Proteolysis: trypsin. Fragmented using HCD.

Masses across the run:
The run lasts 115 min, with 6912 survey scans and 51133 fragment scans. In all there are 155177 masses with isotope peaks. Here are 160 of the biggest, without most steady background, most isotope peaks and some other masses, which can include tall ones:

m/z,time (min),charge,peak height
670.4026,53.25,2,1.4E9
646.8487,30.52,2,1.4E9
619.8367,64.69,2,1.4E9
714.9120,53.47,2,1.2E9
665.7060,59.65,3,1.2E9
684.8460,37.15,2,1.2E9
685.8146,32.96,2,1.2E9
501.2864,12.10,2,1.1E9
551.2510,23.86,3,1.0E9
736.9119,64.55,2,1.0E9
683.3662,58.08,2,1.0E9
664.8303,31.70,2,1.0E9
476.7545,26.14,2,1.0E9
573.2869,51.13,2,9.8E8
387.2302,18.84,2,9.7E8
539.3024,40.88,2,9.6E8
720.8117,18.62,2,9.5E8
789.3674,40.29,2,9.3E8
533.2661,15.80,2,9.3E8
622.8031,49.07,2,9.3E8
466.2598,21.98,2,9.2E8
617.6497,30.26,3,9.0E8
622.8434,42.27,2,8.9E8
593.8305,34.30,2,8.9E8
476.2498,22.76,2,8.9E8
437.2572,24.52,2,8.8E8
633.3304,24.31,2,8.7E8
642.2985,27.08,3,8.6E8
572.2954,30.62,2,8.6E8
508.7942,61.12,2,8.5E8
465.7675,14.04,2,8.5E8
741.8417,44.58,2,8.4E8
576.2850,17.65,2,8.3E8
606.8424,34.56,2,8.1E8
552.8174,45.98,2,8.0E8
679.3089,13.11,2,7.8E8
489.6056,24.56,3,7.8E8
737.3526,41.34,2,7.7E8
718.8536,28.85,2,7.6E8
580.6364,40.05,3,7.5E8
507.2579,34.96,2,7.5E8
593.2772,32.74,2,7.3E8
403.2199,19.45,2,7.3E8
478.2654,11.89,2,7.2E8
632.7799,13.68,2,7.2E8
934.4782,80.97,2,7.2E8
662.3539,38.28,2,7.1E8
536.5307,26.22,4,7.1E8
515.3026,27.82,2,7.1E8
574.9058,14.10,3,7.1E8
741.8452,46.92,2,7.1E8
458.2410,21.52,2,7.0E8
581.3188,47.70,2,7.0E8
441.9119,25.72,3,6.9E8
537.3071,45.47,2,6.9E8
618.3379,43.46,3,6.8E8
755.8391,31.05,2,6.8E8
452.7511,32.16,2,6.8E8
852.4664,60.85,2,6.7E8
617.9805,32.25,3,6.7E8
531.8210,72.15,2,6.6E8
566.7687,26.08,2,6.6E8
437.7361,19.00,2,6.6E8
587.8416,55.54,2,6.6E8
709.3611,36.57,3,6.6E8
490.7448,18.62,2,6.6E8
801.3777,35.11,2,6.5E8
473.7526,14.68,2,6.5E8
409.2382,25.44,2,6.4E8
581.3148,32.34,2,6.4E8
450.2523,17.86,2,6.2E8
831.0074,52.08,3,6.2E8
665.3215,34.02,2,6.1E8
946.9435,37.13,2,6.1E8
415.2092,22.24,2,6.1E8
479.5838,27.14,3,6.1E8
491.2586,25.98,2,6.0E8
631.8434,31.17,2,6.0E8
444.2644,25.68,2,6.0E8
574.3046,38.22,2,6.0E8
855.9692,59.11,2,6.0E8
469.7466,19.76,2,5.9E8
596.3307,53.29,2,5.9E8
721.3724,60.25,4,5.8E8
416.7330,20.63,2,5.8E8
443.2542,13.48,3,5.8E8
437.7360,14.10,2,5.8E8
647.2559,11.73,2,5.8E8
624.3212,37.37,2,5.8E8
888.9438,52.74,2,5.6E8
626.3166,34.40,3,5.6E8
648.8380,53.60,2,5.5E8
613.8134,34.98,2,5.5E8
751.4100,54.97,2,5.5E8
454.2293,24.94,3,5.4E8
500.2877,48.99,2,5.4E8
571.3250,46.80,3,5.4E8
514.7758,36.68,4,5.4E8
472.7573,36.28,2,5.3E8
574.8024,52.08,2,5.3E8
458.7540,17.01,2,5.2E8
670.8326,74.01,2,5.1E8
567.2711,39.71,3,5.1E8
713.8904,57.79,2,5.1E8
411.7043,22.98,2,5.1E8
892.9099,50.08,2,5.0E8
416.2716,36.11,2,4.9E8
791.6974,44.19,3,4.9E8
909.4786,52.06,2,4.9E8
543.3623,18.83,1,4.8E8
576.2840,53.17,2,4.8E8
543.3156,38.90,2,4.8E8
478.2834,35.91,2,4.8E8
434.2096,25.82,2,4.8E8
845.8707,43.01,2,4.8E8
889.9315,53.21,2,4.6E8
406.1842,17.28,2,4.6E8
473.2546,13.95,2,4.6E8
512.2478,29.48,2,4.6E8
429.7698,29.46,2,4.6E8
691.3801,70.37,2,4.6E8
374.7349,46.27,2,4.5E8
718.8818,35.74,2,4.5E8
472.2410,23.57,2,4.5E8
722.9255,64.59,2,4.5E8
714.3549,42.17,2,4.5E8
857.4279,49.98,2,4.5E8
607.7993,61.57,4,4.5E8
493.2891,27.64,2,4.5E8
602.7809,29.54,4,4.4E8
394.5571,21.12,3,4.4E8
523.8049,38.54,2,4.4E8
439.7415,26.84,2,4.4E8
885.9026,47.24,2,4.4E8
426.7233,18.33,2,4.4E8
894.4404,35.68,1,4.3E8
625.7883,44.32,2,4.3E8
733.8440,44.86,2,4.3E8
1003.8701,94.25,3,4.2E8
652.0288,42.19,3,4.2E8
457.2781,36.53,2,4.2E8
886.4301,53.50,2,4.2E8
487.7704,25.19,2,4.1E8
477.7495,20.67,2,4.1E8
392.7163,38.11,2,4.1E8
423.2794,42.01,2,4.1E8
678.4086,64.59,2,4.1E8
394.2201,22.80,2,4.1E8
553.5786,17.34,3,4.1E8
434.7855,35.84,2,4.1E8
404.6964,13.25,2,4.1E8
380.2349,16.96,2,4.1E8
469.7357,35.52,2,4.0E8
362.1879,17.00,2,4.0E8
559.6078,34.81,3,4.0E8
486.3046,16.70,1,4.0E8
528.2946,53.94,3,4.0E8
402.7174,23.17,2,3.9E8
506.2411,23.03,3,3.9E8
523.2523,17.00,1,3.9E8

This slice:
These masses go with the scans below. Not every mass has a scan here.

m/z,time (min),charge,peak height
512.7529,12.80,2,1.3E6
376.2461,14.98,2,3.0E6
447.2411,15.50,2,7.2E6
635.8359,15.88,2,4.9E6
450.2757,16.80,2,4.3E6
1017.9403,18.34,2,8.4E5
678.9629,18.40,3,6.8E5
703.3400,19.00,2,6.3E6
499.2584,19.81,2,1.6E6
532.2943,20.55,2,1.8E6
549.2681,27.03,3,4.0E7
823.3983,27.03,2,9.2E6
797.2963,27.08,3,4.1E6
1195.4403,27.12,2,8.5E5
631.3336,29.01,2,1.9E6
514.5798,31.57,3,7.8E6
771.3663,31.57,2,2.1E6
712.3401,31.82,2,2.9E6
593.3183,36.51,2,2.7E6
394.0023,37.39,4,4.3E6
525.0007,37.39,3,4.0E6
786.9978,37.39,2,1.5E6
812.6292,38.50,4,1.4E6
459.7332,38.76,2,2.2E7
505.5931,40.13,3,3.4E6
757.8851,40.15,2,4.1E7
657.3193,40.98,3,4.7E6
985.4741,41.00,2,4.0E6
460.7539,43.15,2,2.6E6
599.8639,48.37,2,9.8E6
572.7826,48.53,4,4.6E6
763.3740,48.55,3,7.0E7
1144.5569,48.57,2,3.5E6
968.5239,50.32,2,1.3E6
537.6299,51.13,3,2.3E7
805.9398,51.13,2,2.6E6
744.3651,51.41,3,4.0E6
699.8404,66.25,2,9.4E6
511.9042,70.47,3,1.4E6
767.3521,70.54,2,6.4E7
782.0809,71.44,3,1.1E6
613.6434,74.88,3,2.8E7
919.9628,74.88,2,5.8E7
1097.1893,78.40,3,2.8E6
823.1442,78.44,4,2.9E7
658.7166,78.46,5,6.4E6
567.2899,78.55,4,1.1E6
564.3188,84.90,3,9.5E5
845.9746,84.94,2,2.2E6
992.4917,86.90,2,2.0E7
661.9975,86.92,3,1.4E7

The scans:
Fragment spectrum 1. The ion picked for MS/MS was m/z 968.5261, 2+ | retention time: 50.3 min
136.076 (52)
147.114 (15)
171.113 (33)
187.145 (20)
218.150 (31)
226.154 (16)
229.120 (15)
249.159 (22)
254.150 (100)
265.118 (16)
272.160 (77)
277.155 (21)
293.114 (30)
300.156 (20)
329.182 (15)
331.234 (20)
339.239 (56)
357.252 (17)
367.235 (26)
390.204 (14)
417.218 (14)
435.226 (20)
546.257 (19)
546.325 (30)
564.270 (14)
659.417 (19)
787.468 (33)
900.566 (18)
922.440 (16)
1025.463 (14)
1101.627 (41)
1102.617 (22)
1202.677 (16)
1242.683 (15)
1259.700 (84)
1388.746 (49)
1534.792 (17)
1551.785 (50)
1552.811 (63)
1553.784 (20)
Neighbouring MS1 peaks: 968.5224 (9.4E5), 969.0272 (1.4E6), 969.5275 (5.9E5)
Fragment ions: y1 = 147.114; y2 = 218.150; y3 = 331.234; y5 = 546.325; y6 = 659.417; y7 = 787.468; y10 = 1101.627; y11 = 1202.677; y12 = 1259.700; y13 = 1388.746; y14 = 1551.785; b2 = 171.113; b3 = 272.160; y12-NH3 = 1242.683; y14-NH3 = 1534.792; b3-H2O = 254.150; b4-H2O = 367.235; internal IY-CO = 249.159; internal YE-CO = 265.118; internal IY = 277.155; internal YE = 293.114; internal LNT = 329.182; internal GTIY = 435.226; immonium Y = 136.076
Call: IGTIYEGTSNIQLNTIAK (prob. 0.99)

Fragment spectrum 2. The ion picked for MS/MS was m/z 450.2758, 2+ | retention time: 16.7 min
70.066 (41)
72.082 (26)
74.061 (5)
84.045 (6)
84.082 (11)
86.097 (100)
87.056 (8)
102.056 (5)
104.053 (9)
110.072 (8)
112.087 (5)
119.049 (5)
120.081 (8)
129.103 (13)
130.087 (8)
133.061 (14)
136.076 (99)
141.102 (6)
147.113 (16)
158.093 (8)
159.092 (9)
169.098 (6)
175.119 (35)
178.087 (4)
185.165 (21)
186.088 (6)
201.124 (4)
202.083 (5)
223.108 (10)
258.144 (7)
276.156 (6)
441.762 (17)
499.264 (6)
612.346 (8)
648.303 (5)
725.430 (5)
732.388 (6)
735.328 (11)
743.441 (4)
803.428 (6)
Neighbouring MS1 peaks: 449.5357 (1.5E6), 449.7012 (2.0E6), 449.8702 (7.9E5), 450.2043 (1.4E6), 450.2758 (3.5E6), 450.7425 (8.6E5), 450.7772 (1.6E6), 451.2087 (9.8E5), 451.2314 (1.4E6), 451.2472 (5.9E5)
Fragment ions: y1 = 175.119; y6 = 743.441; b4 = 499.264; b5 = 612.346; b6 = 725.430; y1-NH3 = 158.093; parent-NH3^2+ = 441.762; immonium V = 72.082; immonium E-H2O = 84.045; immonium L/I = 86.097; immonium N = 87.056; immonium E = 102.056; immonium R-NH3 = 112.087
Call: RVENLLR (prob. 0.95)

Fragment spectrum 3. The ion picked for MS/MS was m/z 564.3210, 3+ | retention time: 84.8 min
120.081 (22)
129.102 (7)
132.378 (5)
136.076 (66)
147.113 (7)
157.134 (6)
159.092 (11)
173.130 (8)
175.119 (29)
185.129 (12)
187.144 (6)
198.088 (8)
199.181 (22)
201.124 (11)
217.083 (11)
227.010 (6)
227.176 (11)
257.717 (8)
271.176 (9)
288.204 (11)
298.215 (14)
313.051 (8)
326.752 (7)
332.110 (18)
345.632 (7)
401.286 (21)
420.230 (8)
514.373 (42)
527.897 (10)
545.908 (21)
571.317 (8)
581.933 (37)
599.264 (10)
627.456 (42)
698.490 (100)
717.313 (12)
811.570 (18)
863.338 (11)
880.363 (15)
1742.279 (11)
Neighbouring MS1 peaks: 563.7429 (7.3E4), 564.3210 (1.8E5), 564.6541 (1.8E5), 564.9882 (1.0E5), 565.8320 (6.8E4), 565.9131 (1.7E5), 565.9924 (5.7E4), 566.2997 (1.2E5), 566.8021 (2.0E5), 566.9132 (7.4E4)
Fragment ions: y1 = 175.119; y2 = 288.204; y3 = 401.286; y4 = 514.373; y5 = 627.456; y6 = 698.490; y7 = 811.570; b2 = 217.083; b3 = 332.110; b7 = 717.313; b8 = 880.363; y2-NH3 = 271.176; b8-NH3 = 863.338; internal IA-CO = 157.134; internal IA = 185.129; internal LL-CO = 199.181; internal LL = 227.176; internal IAL = 298.215; immonium Y = 136.076
Call: SEDLTGNYIALLILR (prob. 0.99)

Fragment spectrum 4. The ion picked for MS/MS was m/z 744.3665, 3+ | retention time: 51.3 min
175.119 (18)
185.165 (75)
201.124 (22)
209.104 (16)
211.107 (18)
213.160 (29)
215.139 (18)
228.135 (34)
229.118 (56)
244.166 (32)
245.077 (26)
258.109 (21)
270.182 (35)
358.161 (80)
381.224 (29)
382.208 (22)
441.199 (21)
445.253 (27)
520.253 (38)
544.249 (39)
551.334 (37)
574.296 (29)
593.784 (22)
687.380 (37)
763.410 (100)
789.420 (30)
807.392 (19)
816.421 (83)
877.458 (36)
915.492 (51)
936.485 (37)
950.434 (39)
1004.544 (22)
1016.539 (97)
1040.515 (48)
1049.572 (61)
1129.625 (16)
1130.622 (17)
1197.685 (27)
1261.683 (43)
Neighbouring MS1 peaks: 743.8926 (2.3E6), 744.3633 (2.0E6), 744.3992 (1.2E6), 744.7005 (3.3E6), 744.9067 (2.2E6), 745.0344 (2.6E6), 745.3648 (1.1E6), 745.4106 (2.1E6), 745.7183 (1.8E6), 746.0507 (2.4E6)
Fragment ions: y2 = 244.166; y3 = 381.224; y5 = 551.334; y7 = 763.410; y7^2+ = 382.208; y8 = 877.458; y9 = 1040.515; b2 = 213.160; b3 = 270.182; a2 = 185.165; internal PDGIH = 520.253
Call: VIGIQEYDCAVYNPDGIHPK (prob. 0.90)

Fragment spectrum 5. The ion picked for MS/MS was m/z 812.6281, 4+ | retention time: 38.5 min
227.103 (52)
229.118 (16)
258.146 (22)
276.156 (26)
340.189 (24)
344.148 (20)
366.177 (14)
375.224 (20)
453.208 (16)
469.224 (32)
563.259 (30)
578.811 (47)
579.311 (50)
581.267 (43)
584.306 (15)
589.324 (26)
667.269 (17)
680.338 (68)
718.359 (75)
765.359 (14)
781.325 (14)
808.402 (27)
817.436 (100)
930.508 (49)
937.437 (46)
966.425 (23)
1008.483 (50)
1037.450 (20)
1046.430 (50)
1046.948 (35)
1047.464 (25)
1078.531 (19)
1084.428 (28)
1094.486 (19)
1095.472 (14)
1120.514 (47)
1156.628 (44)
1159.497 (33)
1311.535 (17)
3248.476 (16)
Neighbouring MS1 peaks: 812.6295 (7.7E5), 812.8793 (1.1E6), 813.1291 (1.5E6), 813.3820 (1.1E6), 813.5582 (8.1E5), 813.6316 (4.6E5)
Fragment ions: y2 = 276.156; y3 = 375.224; y5 = 589.324; y6 = 718.359; y7 = 817.436; y8 = 930.508; y10 = 1156.628; y10^2+ = 578.811; y20^2+ = 1120.514; b2 = 229.118; b3 = 366.177; b4 = 453.208; b5 = 581.267; b6 = 680.338; b7 = 808.402; b8 = 937.437; b8^2+ = 469.224; b9 = 1008.483; b19^2+ = 1046.430; b21^2+ = 1159.497; y2-H2O = 258.146; b5-H2O = 563.259; b19-H2O^2+ = 1037.450; internal EP = 227.103; internal PEI = 340.189; internal VED = 344.148; internal PSSEEH = 667.269; y10^2+ iso1 = 579.311
Call: VEHSQVQEAPSSEEHNSSEPEIVEDVVEK (prob. 0.99)

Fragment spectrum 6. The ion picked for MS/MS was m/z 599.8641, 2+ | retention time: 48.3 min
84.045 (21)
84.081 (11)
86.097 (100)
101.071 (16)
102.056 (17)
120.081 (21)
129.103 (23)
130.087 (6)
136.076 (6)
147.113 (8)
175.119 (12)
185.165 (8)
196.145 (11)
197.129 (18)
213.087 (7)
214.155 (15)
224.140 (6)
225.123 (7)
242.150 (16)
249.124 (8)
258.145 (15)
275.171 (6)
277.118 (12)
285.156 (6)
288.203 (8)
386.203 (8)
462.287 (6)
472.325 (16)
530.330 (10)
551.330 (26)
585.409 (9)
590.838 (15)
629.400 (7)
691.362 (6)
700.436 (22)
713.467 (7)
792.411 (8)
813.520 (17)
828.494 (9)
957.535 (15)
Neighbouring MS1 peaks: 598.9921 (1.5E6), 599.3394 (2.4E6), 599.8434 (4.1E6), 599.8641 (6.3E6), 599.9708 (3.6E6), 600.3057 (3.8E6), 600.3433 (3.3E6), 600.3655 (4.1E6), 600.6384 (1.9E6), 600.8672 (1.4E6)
Fragment ions: y1 = 147.113; y5 = 530.330; y6 = 629.400; y7 = 700.436; y8 = 813.520; b3 = 258.145; b4 = 386.203; y1-H2O = 129.103; y1-NH3 = 130.087; internal AVN = 285.156; immonium Q-NH3 = 84.045; immonium K-NH3 = 84.081; immonium L/I = 86.097; immonium Q = 101.071
Call: SGLQIAVNGLVK (prob. 0.99)

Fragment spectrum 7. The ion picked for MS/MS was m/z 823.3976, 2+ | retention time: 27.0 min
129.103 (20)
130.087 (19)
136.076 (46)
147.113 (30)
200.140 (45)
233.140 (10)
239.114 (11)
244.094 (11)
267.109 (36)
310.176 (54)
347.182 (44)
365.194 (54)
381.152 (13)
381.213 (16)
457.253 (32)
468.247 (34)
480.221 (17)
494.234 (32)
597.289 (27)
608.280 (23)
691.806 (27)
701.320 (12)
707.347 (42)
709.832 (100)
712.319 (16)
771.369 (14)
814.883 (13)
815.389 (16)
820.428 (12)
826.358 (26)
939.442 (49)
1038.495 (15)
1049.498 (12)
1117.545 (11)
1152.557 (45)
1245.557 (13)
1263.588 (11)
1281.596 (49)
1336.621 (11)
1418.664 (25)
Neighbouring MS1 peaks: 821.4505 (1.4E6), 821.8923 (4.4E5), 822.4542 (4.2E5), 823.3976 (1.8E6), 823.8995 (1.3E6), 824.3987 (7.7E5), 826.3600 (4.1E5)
Fragment ions: y1 = 147.113; y2 = 310.176; y3 = 381.213; y4 = 468.247; y5 = 597.289; y6 = 712.319; y7 = 826.358; y8 = 939.442; y10 = 1152.557; y11 = 1281.596; y12 = 1418.664; y12^2+ = 709.832; b3 = 365.194; b4 = 494.234; b5 = 608.280; b6 = 707.347; b7 = 820.428; b9 = 1049.498; b12 = 1336.621; y1-H2O = 129.103; y1-NH3 = 130.087; y11-H2O = 1263.588; y12-NH3^2+ = 701.320; b3-H2O = 347.182; a2 = 200.140; parent-NH3^2+ = 814.883; internal HE-CO = 239.114; internal EN = 244.094; internal HE = 267.109; internal HEN = 381.152; internal HENV = 480.221; immonium Y = 136.076; parent-NH3^2+ iso1 = 815.389
Call: NIHENVLNDESAYK (prob. 0.99)

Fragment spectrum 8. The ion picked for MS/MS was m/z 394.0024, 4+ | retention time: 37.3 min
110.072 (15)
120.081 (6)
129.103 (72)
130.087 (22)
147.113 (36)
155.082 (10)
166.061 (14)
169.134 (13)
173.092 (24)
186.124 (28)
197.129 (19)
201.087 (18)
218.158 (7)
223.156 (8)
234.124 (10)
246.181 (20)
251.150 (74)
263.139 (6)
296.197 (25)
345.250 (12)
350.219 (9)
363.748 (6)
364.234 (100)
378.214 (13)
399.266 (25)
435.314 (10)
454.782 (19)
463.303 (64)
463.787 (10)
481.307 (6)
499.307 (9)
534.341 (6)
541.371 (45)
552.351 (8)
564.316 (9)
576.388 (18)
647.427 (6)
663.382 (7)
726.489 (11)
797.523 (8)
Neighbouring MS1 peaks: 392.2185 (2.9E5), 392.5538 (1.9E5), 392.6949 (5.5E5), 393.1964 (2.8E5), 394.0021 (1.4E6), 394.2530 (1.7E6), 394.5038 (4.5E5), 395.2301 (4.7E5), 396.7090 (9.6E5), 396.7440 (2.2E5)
Fragment ions: y1 = 147.113; y2 = 246.181; y3 = 345.250; y5 = 541.371; y7 = 726.489; y7^2+ = 363.748; y8 = 797.523; y8^2+ = 399.266; y9^2+ = 463.787; y10^2+ = 499.307; b2 = 251.150; b3 = 364.234; b4 = 463.303; b5 = 576.388; b6 = 647.427; y1-H2O = 129.103; y1-NH3 = 130.087; y9-H2O^2+ = 454.782; a2 = 223.156; internal PV-CO = 169.134; internal AE-CO = 173.092; internal GK = 186.124; internal PV = 197.129; internal AE = 201.087; internal PVV = 296.197; internal HLV = 350.219; immonium H = 110.072
Call: IHLVIAEAGKPVVVK (prob. 0.99)

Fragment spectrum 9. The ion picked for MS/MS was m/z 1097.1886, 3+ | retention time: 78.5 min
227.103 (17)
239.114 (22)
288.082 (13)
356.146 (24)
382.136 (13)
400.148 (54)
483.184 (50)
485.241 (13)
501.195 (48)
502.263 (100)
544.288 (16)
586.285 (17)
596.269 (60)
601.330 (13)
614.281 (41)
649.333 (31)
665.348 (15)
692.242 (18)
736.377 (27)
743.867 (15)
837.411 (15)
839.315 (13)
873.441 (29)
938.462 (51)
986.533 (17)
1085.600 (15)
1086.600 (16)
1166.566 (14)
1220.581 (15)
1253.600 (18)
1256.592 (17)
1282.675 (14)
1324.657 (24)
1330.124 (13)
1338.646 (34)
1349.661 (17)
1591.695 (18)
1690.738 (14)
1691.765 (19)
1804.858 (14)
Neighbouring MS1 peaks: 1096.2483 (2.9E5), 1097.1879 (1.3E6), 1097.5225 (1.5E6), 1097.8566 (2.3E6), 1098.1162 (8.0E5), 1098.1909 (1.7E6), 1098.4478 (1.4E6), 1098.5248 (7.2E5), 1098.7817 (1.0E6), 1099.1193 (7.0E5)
Fragment ions: y5 = 544.288; y14 = 1591.695; y15 = 1690.738; y24^2+ = 1338.646; b3 = 400.148; b4 = 501.195; b5 = 614.281; b12 = 1349.661; b13^2+ = 743.867; y24-NH3^2+ = 1330.124; b3-H2O = 382.136; b4-H2O = 483.184; b5-H2O = 596.269; a5 = 586.285; internal PEE = 356.146; internal PEEPVL = 665.348
Call: MMHTIPEEPVLAHIVSQMENESNQHVAAF (prob. 0.90)

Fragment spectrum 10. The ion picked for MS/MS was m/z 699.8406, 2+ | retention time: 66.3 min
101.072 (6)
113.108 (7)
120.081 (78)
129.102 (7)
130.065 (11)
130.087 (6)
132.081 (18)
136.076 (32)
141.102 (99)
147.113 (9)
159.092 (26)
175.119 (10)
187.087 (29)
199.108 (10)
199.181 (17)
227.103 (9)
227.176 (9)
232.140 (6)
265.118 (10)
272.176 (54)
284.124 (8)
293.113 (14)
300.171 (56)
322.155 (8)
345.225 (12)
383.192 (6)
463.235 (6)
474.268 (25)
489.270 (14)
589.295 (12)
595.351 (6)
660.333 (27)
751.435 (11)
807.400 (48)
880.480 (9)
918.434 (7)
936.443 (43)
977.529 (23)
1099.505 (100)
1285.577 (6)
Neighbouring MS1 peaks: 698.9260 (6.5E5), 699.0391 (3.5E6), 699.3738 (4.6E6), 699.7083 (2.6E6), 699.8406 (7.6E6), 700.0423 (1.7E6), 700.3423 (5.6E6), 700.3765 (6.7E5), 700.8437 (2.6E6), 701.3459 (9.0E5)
Fragment ions: y1 = 175.119; y2 = 232.140; y3 = 345.225; y4 = 474.268; y5 = 589.295; y6 = 660.333; y7 = 807.400; y8 = 936.443; y9 = 1099.505; y10 = 1285.577; b2 = 300.171; b3 = 463.235; y6-NH3^2+ = 322.155; y8-H2O = 918.434; a2 = 272.176; internal YE-CO = 265.118; internal YE = 293.113; immonium F = 120.081; immonium Y = 136.076; immonium W = 159.092
Call: LWYEFADELGR (prob. 0.99)

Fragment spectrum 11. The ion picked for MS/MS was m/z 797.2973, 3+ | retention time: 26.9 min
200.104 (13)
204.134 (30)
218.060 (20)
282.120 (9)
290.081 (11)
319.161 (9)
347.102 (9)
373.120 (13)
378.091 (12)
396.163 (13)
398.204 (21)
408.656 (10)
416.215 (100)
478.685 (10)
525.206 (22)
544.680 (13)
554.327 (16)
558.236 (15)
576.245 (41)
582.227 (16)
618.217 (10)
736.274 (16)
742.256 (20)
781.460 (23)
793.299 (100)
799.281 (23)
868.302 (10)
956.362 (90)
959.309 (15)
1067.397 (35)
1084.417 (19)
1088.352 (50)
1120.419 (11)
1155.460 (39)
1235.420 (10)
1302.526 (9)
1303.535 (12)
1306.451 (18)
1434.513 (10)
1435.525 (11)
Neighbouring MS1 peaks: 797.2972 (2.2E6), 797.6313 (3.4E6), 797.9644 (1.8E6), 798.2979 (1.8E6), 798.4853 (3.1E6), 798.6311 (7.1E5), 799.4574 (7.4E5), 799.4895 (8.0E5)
Fragment ions: y2 = 204.134; y3 = 319.161; y4 = 416.215; y5 = 576.245; y6 = 736.274; y7 = 793.299; y8 = 956.362; y8^2+ = 478.685; y9 = 1084.417; y10 = 1155.460; y11 = 1302.526; b3 = 282.120; b4 = 396.163; b5 = 525.206; b6 = 582.227; b7 = 742.256; b8 = 799.281; b9 = 959.309; b10 = 1088.352; b10^2+ = 544.680; b11 = 1235.420; b11^2+ = 618.217; b12 = 1306.451; b13 = 1434.513; y4-H2O = 398.204; y5-H2O = 558.236; y9-NH3 = 1067.397; internal AQ = 200.104; internal GC[Carbamidomethyl] = 218.060; internal C[Carbamidomethyl]E = 290.081; internal EGC[Carbamidomethyl] = 347.102; internal C[Carbamidomethyl]PD = 373.120; internal C[Carbamidomethyl]GC[Carbamidomethyl] = 378.091; y11 iso1 = 1303.535; b13 iso1 = 1435.525
Call: GSHNEGC[Carbamidomethyl]GC[Carbamidomethyl]EFAQYGC[Carbamidomethyl]C[Carbamidomethyl]PDGK (prob. 0.99)

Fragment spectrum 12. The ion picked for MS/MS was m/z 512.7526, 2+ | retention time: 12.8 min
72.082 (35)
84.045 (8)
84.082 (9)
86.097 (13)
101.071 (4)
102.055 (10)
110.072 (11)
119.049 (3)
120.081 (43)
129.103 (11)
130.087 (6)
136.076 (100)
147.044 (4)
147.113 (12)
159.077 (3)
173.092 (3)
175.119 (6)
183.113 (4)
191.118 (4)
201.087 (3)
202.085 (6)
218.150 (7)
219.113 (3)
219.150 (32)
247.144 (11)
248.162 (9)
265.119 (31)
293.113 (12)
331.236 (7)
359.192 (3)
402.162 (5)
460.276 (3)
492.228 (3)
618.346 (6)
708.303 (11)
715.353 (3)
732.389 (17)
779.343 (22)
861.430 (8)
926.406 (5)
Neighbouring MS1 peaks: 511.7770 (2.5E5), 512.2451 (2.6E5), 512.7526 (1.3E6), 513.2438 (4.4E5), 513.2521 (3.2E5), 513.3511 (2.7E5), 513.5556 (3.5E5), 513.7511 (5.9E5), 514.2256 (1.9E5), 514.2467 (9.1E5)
Fragment ions: y1 = 147.113; y2 = 218.150; y3 = 331.236; y4 = 460.276; y6 = 618.346; y7 = 732.389; y8 = 861.430; b2 = 293.113; y1-H2O = 129.103; y1-NH3 = 130.087; a2 = 265.119; internal SA = 159.077; internal AE-CO = 173.092; internal AE = 201.087; internal ENSA = 402.162; immonium E-H2O = 84.045; immonium K-NH3 = 84.082; immonium L/I = 86.097; immonium E = 102.055; immonium Y = 136.076
Call: YENSAELAK (prob. 0.99)

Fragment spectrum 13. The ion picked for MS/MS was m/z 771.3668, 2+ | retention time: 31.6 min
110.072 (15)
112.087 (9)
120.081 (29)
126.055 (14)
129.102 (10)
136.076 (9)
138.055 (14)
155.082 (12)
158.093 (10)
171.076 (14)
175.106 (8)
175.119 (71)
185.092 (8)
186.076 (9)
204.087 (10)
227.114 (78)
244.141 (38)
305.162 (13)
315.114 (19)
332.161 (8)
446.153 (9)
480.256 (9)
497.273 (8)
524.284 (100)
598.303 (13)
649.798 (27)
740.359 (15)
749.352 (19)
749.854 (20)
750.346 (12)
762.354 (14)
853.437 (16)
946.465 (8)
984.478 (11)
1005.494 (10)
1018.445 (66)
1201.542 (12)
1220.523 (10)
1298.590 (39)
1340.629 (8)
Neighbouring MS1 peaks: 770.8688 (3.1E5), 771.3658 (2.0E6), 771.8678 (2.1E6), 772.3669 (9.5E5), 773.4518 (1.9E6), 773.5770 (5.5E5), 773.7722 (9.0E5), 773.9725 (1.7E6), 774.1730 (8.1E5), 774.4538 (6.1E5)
Fragment ions: y1 = 175.119; y4 = 524.284; y6 = 740.359; y7 = 853.437; y8 = 984.478; y10 = 1201.542; y11 = 1298.590; y11^2+ = 649.798; b2 = 244.141; b9 = 1018.445; y1-NH3 = 158.093; y2-NH3 = 305.162; b2-NH3 = 227.114; parent-H2O^2+ = 762.354; internal PG = 155.082; internal PGC[Carbamidomethyl] = 315.114; internal PGC[Carbamidomethyl]M = 446.153; immonium R-NH3 = 112.087; immonium F = 120.081
Call: SRPGC[Carbamidomethyl]MITDTTFR (prob. 0.99)

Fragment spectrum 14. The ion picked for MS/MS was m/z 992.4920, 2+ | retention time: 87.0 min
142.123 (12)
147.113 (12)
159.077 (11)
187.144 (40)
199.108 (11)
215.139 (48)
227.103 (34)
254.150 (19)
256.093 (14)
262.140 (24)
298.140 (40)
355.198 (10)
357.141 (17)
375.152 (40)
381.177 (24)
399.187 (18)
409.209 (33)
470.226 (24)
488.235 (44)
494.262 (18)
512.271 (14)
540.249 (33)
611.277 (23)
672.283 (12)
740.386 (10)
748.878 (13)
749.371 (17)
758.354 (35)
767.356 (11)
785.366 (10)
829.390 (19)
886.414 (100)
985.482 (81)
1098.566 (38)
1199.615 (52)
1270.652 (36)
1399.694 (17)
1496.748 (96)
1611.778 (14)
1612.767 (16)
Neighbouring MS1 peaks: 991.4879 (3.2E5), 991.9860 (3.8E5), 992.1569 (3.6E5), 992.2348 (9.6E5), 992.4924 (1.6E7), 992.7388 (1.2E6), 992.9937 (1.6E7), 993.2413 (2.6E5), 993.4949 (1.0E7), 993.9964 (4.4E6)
Fragment ions: y1 = 147.113; y2 = 262.140; y3 = 409.209; y4 = 540.249; y6 = 758.354; y7 = 829.390; y9 = 985.482; y11 = 1199.615; y12 = 1270.652; y13 = 1399.694; y14 = 1496.748; y14^2+ = 748.878; y15 = 1611.778; b2 = 215.139; b5 = 488.235; b8 = 785.366; b9 = 886.414; b11 = 1098.566; b3-H2O = 254.150; b4-H2O = 355.198; b5-H2O = 470.226; b8-H2O = 767.356; a2 = 187.144; internal TG = 159.077; internal PE-CO = 199.108; internal PE = 227.103; internal PEA = 298.140; internal TGTD = 375.152; internal PEAT = 399.187; internal PEATI = 512.271
Call: LTGTDPEATIVGAFAMFDK (prob. 0.99)

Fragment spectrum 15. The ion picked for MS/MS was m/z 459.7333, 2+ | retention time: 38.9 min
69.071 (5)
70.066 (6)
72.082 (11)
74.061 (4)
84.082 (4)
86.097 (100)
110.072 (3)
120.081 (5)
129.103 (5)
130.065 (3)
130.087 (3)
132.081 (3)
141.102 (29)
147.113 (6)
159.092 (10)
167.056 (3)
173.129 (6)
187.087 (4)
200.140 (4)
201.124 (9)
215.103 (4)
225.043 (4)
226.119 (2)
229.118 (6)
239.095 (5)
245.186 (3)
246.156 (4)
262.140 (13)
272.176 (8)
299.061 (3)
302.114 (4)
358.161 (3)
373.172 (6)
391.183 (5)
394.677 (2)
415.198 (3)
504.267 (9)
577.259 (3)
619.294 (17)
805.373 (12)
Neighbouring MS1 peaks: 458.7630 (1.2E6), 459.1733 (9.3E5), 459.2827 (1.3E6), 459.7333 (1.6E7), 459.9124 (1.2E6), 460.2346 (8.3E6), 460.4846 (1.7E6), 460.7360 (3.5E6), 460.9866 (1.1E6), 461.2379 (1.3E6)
Fragment ions: y1 = 147.113; y2 = 262.140; y3 = 391.183; y4 = 504.267; y5 = 619.294; y6 = 805.373; b3 = 415.198; y1-H2O = 129.103; y1-NH3 = 130.087; y3-H2O = 373.172; y6-NH3^2+ = 394.677; a2 = 272.176; internal DL-CO = 201.124; internal DL = 229.118; internal WD = 302.114; internal DLE = 358.161; immonium K-NH3 = 84.082; immonium L/I = 86.097; immonium W = 159.092
Call: IWDLEDK (prob. 0.90); else LWDLEDK (prob. 0.05)
I/L variants: identical fragment masses.

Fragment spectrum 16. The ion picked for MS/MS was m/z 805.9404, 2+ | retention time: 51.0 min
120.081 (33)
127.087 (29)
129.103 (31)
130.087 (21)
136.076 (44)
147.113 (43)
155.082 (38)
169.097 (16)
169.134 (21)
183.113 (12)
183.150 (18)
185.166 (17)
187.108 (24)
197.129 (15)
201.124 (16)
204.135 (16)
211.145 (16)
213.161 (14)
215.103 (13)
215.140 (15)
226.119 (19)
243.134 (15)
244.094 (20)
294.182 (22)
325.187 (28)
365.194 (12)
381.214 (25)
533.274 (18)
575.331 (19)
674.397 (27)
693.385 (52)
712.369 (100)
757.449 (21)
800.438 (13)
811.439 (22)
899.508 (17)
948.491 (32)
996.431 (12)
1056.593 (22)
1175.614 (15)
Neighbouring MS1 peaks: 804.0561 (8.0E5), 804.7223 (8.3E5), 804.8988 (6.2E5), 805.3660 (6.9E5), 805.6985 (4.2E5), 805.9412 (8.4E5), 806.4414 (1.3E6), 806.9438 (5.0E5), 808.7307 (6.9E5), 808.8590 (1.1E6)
Fragment ions: y1 = 147.113; y2 = 294.182; y3 = 381.214; y6 = 712.369; y7 = 811.439; y8 = 948.491; y10 = 1175.614; y12^2+ = 693.385; b2 = 155.082; b3 = 226.119; b8 = 800.438; b9 = 899.508; y1-H2O = 129.103; y1-NH3 = 130.087; b6-NH3 = 533.274; a2 = 127.087; internal PA = 169.097; internal VP-CO = 169.134; internal PL-CO = 183.150; internal VP = 197.129; internal PL = 211.145; internal PLN = 325.187; internal NLH = 365.194; internal PLNLH = 575.331; internal PLNLHV = 674.397; immonium F = 120.081; immonium Y = 136.076
Call: GPAPLNLHVPAYSFK (prob. 0.99)

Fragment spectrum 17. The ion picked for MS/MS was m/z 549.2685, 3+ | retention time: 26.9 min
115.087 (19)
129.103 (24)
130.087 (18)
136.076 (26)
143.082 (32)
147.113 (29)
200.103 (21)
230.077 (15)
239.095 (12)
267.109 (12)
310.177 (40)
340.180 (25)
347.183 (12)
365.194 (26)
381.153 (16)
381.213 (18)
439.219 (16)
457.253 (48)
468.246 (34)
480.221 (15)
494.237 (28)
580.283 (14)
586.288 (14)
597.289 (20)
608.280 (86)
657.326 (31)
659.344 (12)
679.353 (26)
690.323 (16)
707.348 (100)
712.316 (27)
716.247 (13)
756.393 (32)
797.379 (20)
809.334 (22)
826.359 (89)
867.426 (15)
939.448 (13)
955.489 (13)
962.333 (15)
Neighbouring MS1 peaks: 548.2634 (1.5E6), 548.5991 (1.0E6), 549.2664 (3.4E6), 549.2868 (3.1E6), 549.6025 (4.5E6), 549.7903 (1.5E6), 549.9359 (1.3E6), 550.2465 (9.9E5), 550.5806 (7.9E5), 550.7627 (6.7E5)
Same neutral mass as scan 7, at another charge and at about the same time. Recurring here: scan 7's y1, y2, y3, y4, y5, y6, y7 and y8.
Fragment ions: y1 = 147.113; y2 = 310.177; y3 = 381.213; y4 = 468.246; y5 = 597.289; y6 = 712.316; y7 = 826.359; y8 = 939.448; b3 = 365.194; b4 = 494.237; b5 = 608.280; b6 = 707.348; y1-H2O = 129.103; y1-NH3 = 130.087; y7-NH3 = 809.334; b3-H2O = 347.183; b6-NH3 = 690.323; a5 = 580.283; a6 = 679.353; internal ND = 230.077; internal HE = 267.109; internal HEN = 381.153; internal HENV = 480.221; immonium Y = 136.076
Call: NIHENVLNDESAYK (prob. 0.99)

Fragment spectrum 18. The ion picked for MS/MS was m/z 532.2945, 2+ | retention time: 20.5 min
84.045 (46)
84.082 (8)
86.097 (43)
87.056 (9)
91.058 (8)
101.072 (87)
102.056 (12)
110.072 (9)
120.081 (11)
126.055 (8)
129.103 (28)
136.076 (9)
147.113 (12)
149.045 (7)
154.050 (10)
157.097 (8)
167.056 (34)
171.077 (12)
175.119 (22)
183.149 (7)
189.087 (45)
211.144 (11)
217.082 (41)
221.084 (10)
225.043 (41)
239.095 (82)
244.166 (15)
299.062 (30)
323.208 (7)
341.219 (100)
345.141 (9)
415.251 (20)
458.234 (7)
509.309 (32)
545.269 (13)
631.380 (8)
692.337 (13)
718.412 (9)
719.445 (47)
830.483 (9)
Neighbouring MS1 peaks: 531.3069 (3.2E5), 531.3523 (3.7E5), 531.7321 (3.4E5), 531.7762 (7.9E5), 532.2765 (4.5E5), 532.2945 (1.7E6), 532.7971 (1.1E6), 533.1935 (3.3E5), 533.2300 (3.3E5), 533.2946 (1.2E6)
Fragment ions: y1 = 147.113; y2 = 244.166; y3 = 341.219; y5 = 509.309; y7 = 719.445; b2 = 217.082; b3 = 345.141; y1-H2O = 129.103; y3-H2O = 323.208; y8-NH3 = 830.483; a2 = 189.087; immonium E-H2O = 84.045; immonium K-NH3 = 84.082; immonium L/I = 86.097; immonium Q = 101.072; immonium E = 102.056
Call: SEQPLPAPPK (prob. 0.99)

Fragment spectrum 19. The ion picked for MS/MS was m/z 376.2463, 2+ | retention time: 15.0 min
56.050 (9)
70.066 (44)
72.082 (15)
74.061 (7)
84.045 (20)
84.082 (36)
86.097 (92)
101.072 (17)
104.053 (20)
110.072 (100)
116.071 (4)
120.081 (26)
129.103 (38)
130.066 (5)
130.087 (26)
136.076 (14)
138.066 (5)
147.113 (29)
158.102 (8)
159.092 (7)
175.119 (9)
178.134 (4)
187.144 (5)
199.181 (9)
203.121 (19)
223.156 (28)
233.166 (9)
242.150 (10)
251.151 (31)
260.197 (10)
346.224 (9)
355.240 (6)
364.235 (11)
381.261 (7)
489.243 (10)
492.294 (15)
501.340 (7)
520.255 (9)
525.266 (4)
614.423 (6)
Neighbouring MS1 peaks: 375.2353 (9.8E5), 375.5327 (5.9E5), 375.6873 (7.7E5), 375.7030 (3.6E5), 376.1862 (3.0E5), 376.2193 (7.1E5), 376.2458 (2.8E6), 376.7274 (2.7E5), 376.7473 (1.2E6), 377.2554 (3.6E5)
Fragment ions: y1 = 147.113; y2 = 260.197; y5 = 501.340; y6 = 614.423; b2 = 251.151; b5 = 492.294; y1-H2O = 129.103; y1-NH3 = 130.087; a2 = 223.156; internal LGA = 242.150; immonium K-NH3 = 84.082; immonium L/I = 86.097; immonium H = 110.072
Call: HLGAIIK (prob. 0.95)

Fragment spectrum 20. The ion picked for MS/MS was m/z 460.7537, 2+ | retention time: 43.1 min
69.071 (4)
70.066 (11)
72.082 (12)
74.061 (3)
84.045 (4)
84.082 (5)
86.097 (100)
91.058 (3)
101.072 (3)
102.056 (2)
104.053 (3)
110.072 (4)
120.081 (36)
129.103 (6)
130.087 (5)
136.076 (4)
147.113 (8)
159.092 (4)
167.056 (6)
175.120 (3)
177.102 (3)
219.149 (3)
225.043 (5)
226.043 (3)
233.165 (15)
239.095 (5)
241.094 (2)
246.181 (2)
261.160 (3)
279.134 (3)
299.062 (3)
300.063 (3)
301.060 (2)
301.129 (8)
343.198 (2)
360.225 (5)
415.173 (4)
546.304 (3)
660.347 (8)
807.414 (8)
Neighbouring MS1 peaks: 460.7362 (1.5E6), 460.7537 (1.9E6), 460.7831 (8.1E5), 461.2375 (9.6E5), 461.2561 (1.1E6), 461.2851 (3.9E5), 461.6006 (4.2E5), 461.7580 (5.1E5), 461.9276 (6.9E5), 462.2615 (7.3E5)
Fragment ions: y1 = 147.113; y2 = 246.181; y3 = 360.225; y4 = 546.304; y5 = 660.347; y6 = 807.414; b2 = 261.160; y1-H2O = 129.103; y1-NH3 = 130.087; y3-NH3 = 343.198; a2 = 233.165; internal NW = 301.129; internal NWN = 415.173; immonium V = 72.082; immonium K-NH3 = 84.082; immonium L/I = 86.097; immonium F = 120.081; immonium W = 159.092
Call: IFNWNVK (prob. 0.99)

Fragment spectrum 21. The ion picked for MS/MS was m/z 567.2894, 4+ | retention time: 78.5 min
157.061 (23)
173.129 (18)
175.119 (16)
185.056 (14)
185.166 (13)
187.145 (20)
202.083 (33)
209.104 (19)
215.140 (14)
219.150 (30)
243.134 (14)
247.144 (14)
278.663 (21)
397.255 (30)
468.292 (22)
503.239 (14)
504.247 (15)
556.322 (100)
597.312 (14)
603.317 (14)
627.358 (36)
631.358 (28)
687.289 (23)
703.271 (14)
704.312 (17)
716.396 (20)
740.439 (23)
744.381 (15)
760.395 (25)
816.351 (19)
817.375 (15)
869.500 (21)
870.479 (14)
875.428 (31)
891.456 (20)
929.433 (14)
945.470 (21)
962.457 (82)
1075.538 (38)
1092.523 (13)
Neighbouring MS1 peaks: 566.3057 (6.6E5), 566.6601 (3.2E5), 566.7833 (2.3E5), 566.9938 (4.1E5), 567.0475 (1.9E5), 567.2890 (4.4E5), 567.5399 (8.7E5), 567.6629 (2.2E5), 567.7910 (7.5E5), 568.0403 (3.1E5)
Fragment ions: y3 = 397.255; y4 = 468.292; y5 = 631.358; y6 = 760.395; y7 = 875.428; y8 = 962.457; y9 = 1075.538; b2 = 202.083; b6 = 704.312; b8 = 945.470; b9 = 1092.523; b2-NH3 = 185.056; b6-NH3 = 687.289; internal FFHA = 503.239
Call: SNFFHAIQFVLSDEYAHLK (prob. 0.99)
Probably co-isolated: VGEAFVLIELAPLNGR [z=3] - y1 = 175.119; b5 = 504.247; y5 = 556.322; b6 = 603.317; y6 = 627.358; b7 = 716.396; y7 = 740.439

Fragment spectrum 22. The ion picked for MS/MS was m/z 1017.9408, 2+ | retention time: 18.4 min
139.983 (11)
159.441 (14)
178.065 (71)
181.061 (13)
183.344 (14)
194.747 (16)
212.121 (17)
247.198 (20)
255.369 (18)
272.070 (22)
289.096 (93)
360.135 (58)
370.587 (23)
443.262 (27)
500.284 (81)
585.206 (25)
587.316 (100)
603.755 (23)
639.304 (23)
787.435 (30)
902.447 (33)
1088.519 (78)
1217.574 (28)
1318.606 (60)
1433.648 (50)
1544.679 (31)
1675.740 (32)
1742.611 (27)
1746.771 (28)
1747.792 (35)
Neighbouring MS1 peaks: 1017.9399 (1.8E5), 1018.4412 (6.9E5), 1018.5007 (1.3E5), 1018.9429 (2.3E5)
Fragment ions: y4 = 443.262; y5 = 500.284; y6 = 587.316; y8 = 787.435; y9 = 902.447; y11 = 1088.519; y12 = 1217.574; y13 = 1318.606; y14 = 1433.648; y16 = 1675.740; y17 = 1746.771; b2 = 289.096; b3 = 360.135; y15-NH3 = 1544.679; b2-NH3 = 272.070; b5-NH3 = 585.206
Call: C[Carbamidomethyl]QANQDTEGEDSLSGPAQK (prob. 0.99)

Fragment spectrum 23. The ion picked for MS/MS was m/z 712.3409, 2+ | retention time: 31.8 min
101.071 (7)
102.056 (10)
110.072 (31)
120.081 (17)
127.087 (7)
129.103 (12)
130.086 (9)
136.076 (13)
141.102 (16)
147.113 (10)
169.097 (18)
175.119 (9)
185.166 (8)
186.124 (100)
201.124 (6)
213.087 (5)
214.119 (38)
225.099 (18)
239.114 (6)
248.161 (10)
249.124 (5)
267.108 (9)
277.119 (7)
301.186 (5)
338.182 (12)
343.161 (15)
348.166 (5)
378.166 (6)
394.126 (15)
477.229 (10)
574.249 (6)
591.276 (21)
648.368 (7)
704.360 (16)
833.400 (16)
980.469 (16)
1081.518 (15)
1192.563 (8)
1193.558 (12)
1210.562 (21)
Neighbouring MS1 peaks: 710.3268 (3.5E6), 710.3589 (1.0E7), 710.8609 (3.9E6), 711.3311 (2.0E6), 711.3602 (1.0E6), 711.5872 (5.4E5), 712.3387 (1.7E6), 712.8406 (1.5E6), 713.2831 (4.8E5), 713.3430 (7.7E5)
Fragment ions: y1 = 147.113; y2 = 248.161; y4 = 477.229; y6 = 704.360; y8 = 980.469; y9 = 1081.518; y10 = 1210.562; b2 = 214.119; b3 = 343.161; b5 = 591.276; b7 = 833.400; y1-H2O = 129.103; y1-NH3 = 130.086; y10-H2O = 1192.563; b5-NH3 = 574.249; a2 = 186.124; internal TF = 249.124; internal FE = 277.119; internal ETF = 378.166; immonium E = 102.056; immonium F = 120.081; y10-H2O iso1 = 1193.558
Call: NVETFEINNDTK (prob. 0.99)

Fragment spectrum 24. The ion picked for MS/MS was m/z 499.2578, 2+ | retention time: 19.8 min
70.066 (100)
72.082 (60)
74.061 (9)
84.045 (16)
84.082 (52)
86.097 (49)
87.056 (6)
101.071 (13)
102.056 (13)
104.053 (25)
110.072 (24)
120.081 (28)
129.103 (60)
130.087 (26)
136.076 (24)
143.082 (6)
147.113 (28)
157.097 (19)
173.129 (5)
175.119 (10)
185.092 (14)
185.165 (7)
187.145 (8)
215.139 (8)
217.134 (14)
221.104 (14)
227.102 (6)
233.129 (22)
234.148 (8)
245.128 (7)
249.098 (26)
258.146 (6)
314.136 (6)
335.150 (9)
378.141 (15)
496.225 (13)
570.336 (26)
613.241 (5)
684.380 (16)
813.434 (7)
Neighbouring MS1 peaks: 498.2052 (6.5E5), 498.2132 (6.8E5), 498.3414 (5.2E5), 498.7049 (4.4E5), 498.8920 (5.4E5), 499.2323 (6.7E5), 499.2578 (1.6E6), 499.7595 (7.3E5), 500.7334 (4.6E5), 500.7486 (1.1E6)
Fragment ions: y1 = 175.119; y5 = 570.336; y6 = 684.380; b2 = 185.092; b3 = 314.136; a2 = 157.097; immonium P = 70.066; immonium E-H2O = 84.045; immonium L/I = 86.097; immonium N = 87.056; immonium E = 102.056
Call: SPENPLNAR (prob. 0.99)

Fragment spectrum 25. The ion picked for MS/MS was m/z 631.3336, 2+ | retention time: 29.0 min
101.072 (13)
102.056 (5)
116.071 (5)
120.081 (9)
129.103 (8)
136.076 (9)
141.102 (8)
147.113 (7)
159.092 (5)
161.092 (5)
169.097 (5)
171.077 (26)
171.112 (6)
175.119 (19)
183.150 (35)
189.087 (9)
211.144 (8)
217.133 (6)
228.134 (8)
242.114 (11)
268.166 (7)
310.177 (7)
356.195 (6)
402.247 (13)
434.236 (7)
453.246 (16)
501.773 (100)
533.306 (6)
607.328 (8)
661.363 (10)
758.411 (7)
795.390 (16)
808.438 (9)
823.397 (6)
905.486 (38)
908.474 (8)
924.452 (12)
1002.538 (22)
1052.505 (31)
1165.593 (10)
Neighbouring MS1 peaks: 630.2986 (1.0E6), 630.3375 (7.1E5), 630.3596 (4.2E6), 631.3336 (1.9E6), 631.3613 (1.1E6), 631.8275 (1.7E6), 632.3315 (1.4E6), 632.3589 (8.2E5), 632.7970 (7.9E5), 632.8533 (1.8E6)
Fragment ions: y1 = 175.119; y4 = 434.236; y5 = 533.306; y6 = 661.363; y7 = 808.438; y8 = 905.486; y8^2+ = 453.246; y9 = 1002.538; y9^2+ = 501.773; b2 = 189.087; b2-H2O = 171.077; b3-H2O = 242.114; a2 = 161.092; internal AP-CO = 141.102; internal AP = 169.097; internal QV = 228.134; immonium Q = 101.072; immonium F = 120.081
Call: TSAPPFQVSTAR (prob. 0.99)

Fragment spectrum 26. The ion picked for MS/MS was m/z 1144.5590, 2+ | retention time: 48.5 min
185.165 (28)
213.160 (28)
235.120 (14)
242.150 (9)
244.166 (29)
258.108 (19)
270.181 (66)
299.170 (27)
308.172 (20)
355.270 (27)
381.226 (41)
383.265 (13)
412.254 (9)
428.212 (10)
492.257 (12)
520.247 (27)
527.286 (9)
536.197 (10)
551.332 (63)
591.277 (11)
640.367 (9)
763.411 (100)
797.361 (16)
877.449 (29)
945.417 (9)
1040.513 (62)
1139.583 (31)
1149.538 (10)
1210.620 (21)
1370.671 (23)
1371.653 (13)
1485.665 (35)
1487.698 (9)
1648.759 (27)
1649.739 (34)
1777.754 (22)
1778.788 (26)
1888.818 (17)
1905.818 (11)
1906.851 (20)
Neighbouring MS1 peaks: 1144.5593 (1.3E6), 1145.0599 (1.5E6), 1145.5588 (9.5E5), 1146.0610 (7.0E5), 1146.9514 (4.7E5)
Against scan 4, this peptide measures about 57.03 Da heavier. The peaks in common include that scan's b2, b3, y2, y3, y5, y7, y8 and y9.
Fragment ions: y2 = 244.166; y3 = 381.226; y5 = 551.332; y7 = 763.411; y8 = 877.449; y9 = 1040.513; y10 = 1139.583; y11 = 1210.620; y12 = 1370.671; y13 = 1485.665; y14 = 1648.759; y15 = 1777.754; y16 = 1905.818; b2 = 213.160; b3 = 270.181; b4 = 383.265; b6 = 640.367; b10 = 1149.538; y16-NH3 = 1888.818; a2 = 185.165; a4 = 355.270; internal HP = 235.120; internal IQ = 242.150; internal QE = 258.108; internal GIQ = 299.170; internal GIH = 308.172; internal IGIQ = 412.254; internal GIQE = 428.212; internal QEYD = 536.197
Call: VIGIQEYDC[Carbamidomethyl]AVYNPDGIHPK (prob. 0.99)

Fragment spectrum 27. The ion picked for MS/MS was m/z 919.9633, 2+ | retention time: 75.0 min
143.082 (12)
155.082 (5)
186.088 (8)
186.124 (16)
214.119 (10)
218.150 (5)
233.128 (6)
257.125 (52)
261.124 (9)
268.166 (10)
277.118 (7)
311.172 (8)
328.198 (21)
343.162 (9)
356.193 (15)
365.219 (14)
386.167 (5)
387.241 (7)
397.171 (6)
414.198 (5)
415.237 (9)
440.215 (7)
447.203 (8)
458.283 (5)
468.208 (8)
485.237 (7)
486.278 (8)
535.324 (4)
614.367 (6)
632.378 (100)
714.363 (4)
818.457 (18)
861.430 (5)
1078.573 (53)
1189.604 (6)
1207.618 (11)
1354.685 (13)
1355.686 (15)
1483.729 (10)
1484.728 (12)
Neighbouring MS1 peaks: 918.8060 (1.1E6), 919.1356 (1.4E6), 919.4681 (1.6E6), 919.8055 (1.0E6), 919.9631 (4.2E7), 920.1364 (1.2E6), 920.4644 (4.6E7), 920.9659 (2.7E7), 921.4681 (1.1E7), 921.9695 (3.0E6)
Fragment ions: y2 = 218.150; y3 = 365.219; y5 = 535.324; y6 = 632.378; y7 = 818.457; y9 = 1078.573; y10 = 1207.618; y11 = 1354.685; y12 = 1483.729; b2 = 143.082; b3 = 257.125; b4 = 356.193; b5 = 485.237; y10-H2O = 1189.604; b5-NH3 = 468.208; a4 = 328.198; internal PG = 155.082; internal AN = 186.088; internal NV-CO = 186.124; internal NV = 214.119; internal PY-CO = 233.128; internal PY = 261.124; internal PGL = 268.166; internal EF = 277.118; internal NVE = 343.162; internal ANVE = 414.198; internal PGLF = 415.237; internal PYW = 447.203; internal PYWPGL = 714.363; y11 iso1 = 1355.686; y12 iso1 = 1484.728
Call: AANVEFEPYWPGLFAK (prob. 0.99)

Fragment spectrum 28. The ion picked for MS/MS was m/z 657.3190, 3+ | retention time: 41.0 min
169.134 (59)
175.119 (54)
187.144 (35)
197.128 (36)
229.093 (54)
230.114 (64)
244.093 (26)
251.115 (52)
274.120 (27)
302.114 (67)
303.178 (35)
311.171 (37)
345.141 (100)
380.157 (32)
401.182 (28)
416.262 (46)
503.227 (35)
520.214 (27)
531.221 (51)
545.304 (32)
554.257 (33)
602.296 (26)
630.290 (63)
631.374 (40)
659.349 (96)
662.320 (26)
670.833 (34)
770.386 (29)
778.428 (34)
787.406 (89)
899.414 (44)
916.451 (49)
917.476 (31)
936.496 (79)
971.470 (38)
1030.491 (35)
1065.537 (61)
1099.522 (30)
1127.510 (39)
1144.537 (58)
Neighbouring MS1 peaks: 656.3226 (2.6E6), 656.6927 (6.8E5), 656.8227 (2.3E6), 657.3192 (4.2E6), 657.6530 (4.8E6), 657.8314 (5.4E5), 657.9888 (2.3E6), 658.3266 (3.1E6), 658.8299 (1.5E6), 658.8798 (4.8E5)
Fragment ions: y1 = 175.119; y2 = 303.178; y3 = 416.262; y4 = 545.304; y5 = 659.349; y6 = 787.406; y7 = 916.451; y8 = 1030.491; y9 = 1144.537; y11^2+ = 670.833; b2 = 230.114; b3 = 345.141; b4 = 531.221; b5 = 630.290; y6-NH3 = 770.386; y9-NH3 = 1127.510; y11-NH3^2+ = 662.320; a4 = 503.227; a5 = 602.296; internal VP-CO = 169.134; internal VP = 197.128; internal NN = 229.093; internal QD = 244.093; internal DW-CO = 274.120; internal DW = 302.114; internal PVN = 311.171; internal DWV = 401.182; internal PVNNE = 554.257
Call: TQDWVPVNNEQNELQR (prob. 0.99)

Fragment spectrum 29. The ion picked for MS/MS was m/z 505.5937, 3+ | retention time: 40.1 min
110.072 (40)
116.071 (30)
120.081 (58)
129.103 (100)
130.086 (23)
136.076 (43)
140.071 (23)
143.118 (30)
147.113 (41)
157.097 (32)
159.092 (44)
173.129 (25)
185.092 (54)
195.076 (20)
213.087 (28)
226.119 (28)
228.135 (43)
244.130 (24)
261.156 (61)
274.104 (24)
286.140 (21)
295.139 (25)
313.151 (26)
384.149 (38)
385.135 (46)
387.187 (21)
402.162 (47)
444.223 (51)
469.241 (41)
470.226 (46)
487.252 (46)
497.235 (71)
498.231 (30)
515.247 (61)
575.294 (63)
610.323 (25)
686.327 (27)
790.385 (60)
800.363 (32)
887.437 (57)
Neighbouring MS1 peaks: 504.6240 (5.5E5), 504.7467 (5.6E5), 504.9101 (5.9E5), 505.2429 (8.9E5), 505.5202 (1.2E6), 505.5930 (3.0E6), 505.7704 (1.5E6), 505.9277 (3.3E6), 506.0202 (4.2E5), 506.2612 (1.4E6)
Fragment ions: y1 = 147.113; y2 = 261.156; y5 = 575.294; y7 = 790.385; y8 = 887.437; y8^2+ = 444.223; b4 = 402.162; b5 = 515.247; y1-H2O = 129.103; y1-NH3 = 130.086; y2-NH3 = 244.130; y6-NH3 = 686.327; y7-NH3^2+ = 387.187; b2-NH3 = 213.087; b4-H2O = 384.149; b4-NH3 = 385.135; b5-H2O = 497.235; b6-H2O = 610.323; a5 = 487.252; internal PS-CO = 157.097; internal PS = 185.092; internal TDG = 274.104; internal DGI = 286.140; internal PSQ-H2O = 295.139; internal PSQ = 313.151; immonium W = 159.092
Call: QTDGIIPSQAGWNK (prob. 0.99)

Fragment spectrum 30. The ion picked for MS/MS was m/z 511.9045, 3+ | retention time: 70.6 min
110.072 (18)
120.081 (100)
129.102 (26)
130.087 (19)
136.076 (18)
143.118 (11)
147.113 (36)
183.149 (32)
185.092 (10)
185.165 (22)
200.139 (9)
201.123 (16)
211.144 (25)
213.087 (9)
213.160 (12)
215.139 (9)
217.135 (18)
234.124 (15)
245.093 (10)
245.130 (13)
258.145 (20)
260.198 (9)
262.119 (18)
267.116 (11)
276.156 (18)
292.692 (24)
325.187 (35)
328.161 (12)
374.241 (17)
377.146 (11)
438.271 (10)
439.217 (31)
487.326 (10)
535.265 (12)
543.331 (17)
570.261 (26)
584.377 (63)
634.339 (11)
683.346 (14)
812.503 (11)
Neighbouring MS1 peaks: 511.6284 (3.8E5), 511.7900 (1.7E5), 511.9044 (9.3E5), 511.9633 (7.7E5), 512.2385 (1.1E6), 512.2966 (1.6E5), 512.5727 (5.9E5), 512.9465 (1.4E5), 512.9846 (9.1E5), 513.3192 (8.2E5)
Fragment ions: y1 = 147.113; y2 = 276.156; y3 = 439.217; y4 = 570.261; y5 = 683.346; b2 = 262.119; b3 = 377.146; y1-H2O = 129.102; y1-NH3 = 130.087; y2-H2O = 258.145; b2-NH3 = 245.093; a2 = 234.124; internal DP-CO = 185.092; internal DP = 213.087; internal PF-CO = 217.135; internal PF = 245.130; immonium F = 120.081; immonium Y = 136.076
Call: NFDPFTELMYEK (prob. 0.99)

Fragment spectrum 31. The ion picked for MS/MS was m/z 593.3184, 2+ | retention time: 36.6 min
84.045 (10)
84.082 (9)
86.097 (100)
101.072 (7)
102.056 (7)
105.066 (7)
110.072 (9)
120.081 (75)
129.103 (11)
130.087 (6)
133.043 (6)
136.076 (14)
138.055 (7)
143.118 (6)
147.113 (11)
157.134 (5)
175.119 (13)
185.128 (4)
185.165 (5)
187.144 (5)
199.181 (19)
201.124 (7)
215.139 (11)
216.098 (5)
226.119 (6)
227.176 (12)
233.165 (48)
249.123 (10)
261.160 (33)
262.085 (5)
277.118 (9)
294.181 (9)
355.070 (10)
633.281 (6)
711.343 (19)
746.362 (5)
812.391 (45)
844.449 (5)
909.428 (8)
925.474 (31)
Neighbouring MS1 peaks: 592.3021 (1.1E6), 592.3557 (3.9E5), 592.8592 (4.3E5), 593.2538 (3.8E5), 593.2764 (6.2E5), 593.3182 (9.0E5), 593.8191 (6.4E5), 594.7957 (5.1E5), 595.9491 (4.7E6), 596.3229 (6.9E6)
Fragment ions: y1 = 175.119; y6 = 711.343; y7 = 812.391; y8 = 925.474; b2 = 261.160; a2 = 233.165; internal IT-CO = 187.144; internal LI-CO = 199.181; internal IT = 215.139; internal LI = 227.176; immonium Q-NH3 = 84.045; immonium L/I = 86.097; immonium Q = 101.072; immonium F = 120.081; immonium Y = 136.076
Call: FLITGQTYSR (prob. 0.90)

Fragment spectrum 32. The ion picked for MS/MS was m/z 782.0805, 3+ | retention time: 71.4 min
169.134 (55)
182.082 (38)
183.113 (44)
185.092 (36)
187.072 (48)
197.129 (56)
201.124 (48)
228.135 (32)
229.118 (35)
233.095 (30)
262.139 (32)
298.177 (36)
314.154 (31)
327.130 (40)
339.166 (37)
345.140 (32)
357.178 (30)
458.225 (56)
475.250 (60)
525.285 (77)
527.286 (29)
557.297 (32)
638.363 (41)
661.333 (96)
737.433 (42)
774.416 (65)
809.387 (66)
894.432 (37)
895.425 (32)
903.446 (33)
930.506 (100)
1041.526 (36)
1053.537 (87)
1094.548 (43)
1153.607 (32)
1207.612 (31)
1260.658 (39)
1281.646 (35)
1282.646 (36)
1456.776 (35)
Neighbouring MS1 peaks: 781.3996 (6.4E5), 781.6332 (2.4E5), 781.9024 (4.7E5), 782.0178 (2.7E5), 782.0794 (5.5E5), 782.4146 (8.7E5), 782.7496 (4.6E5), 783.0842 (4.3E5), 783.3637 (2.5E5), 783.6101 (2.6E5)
Fragment ions: y2 = 262.139; y4 = 475.250; y5 = 661.333; y6 = 774.416; y8 = 930.506; y11 = 1260.658; y13 = 1456.776; b2 = 187.072; b4 = 345.140; b5 = 458.225; b6 = 557.297; y9-NH3 = 1041.526; b4-H2O = 327.130; internal PVT = 298.177; internal PVTTQ = 527.286
Call: ADTGIVTMVPVTTQGVIWNVDK (prob. 0.99)

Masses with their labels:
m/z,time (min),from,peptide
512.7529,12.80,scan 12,YENSAELAK
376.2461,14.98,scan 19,HLGAIIK
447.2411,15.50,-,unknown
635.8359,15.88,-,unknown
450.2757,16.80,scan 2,RVENLLR
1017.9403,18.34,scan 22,C[Carbamidomethyl]QANQDTEGEDSLSGPAQK
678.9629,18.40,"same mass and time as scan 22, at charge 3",C[Carbamidomethyl]QANQDTEGEDSLSGPAQK
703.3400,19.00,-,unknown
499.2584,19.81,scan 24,SPENPLNAR
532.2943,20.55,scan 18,SEQPLPAPPK
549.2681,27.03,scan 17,NIHENVLNDESAYK
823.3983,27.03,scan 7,NIHENVLNDESAYK
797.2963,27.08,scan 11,GSHNEGC[Carbamidomethyl]GC[Carbamidomethyl]EFAQYGC[Carbamidomethyl]C[Carbamidomethyl]PDGK
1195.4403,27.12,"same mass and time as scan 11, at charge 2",GSHNEGC[Carbamidomethyl]GC[Carbamidomethyl]EFAQYGC[Carbamidomethyl]C[Carbamidomethyl]PDGK
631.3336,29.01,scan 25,TSAPPFQVSTAR
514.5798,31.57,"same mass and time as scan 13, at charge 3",SRPGC[Carbamidomethyl]MITDTTFR
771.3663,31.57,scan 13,SRPGC[Carbamidomethyl]MITDTTFR
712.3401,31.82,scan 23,NVETFEINNDTK
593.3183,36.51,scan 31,FLITGQTYSR
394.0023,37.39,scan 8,IHLVIAEAGKPVVVK
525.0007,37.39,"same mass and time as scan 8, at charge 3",IHLVIAEAGKPVVVK
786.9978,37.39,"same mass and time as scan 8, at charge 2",IHLVIAEAGKPVVVK
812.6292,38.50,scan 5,VEHSQVQEAPSSEEHNSSEPEIVEDVVEK
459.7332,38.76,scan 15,IWDLEDK
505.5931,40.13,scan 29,QTDGIIPSQAGWNK
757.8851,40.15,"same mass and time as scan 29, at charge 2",QTDGIIPSQAGWNK
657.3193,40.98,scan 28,TQDWVPVNNEQNELQR
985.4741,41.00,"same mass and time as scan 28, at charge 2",TQDWVPVNNEQNELQR
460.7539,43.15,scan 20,IFNWNVK
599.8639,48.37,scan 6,SGLQIAVNGLVK
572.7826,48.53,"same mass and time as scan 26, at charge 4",VIGIQEYDC[Carbamidomethyl]AVYNPDGIHPK
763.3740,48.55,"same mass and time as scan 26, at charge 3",VIGIQEYDC[Carbamidomethyl]AVYNPDGIHPK
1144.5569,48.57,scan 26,VIGIQEYDC[Carbamidomethyl]AVYNPDGIHPK
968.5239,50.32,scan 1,IGTIYEGTSNIQLNTIAK
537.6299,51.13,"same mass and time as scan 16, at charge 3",GPAPLNLHVPAYSFK
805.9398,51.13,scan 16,GPAPLNLHVPAYSFK
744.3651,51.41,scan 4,VIGIQEYDCAVYNPDGIHPK
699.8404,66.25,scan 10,LWYEFADELGR
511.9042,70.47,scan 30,NFDPFTELMYEK
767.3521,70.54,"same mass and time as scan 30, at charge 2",NFDPFTELMYEK
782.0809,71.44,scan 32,ADTGIVTMVPVTTQGVIWNVDK
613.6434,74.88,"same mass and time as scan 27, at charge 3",AANVEFEPYWPGLFAK
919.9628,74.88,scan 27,AANVEFEPYWPGLFAK
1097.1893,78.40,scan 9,MMHTIPEEPVLAHIVSQMENESNQHVAAF
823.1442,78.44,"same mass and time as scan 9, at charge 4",MMHTIPEEPVLAHIVSQMENESNQHVAAF
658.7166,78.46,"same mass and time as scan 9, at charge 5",MMHTIPEEPVLAHIVSQMENESNQHVAAF
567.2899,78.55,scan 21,SNFFHAIQFVLSDEYAHLK
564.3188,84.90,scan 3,SEDLTGNYIALLILR
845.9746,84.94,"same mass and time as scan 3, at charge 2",SEDLTGNYIALLILR
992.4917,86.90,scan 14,LTGTDPEATIVGAFAMFDK
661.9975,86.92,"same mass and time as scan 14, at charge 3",LTGTDPEATIVGAFAMFDK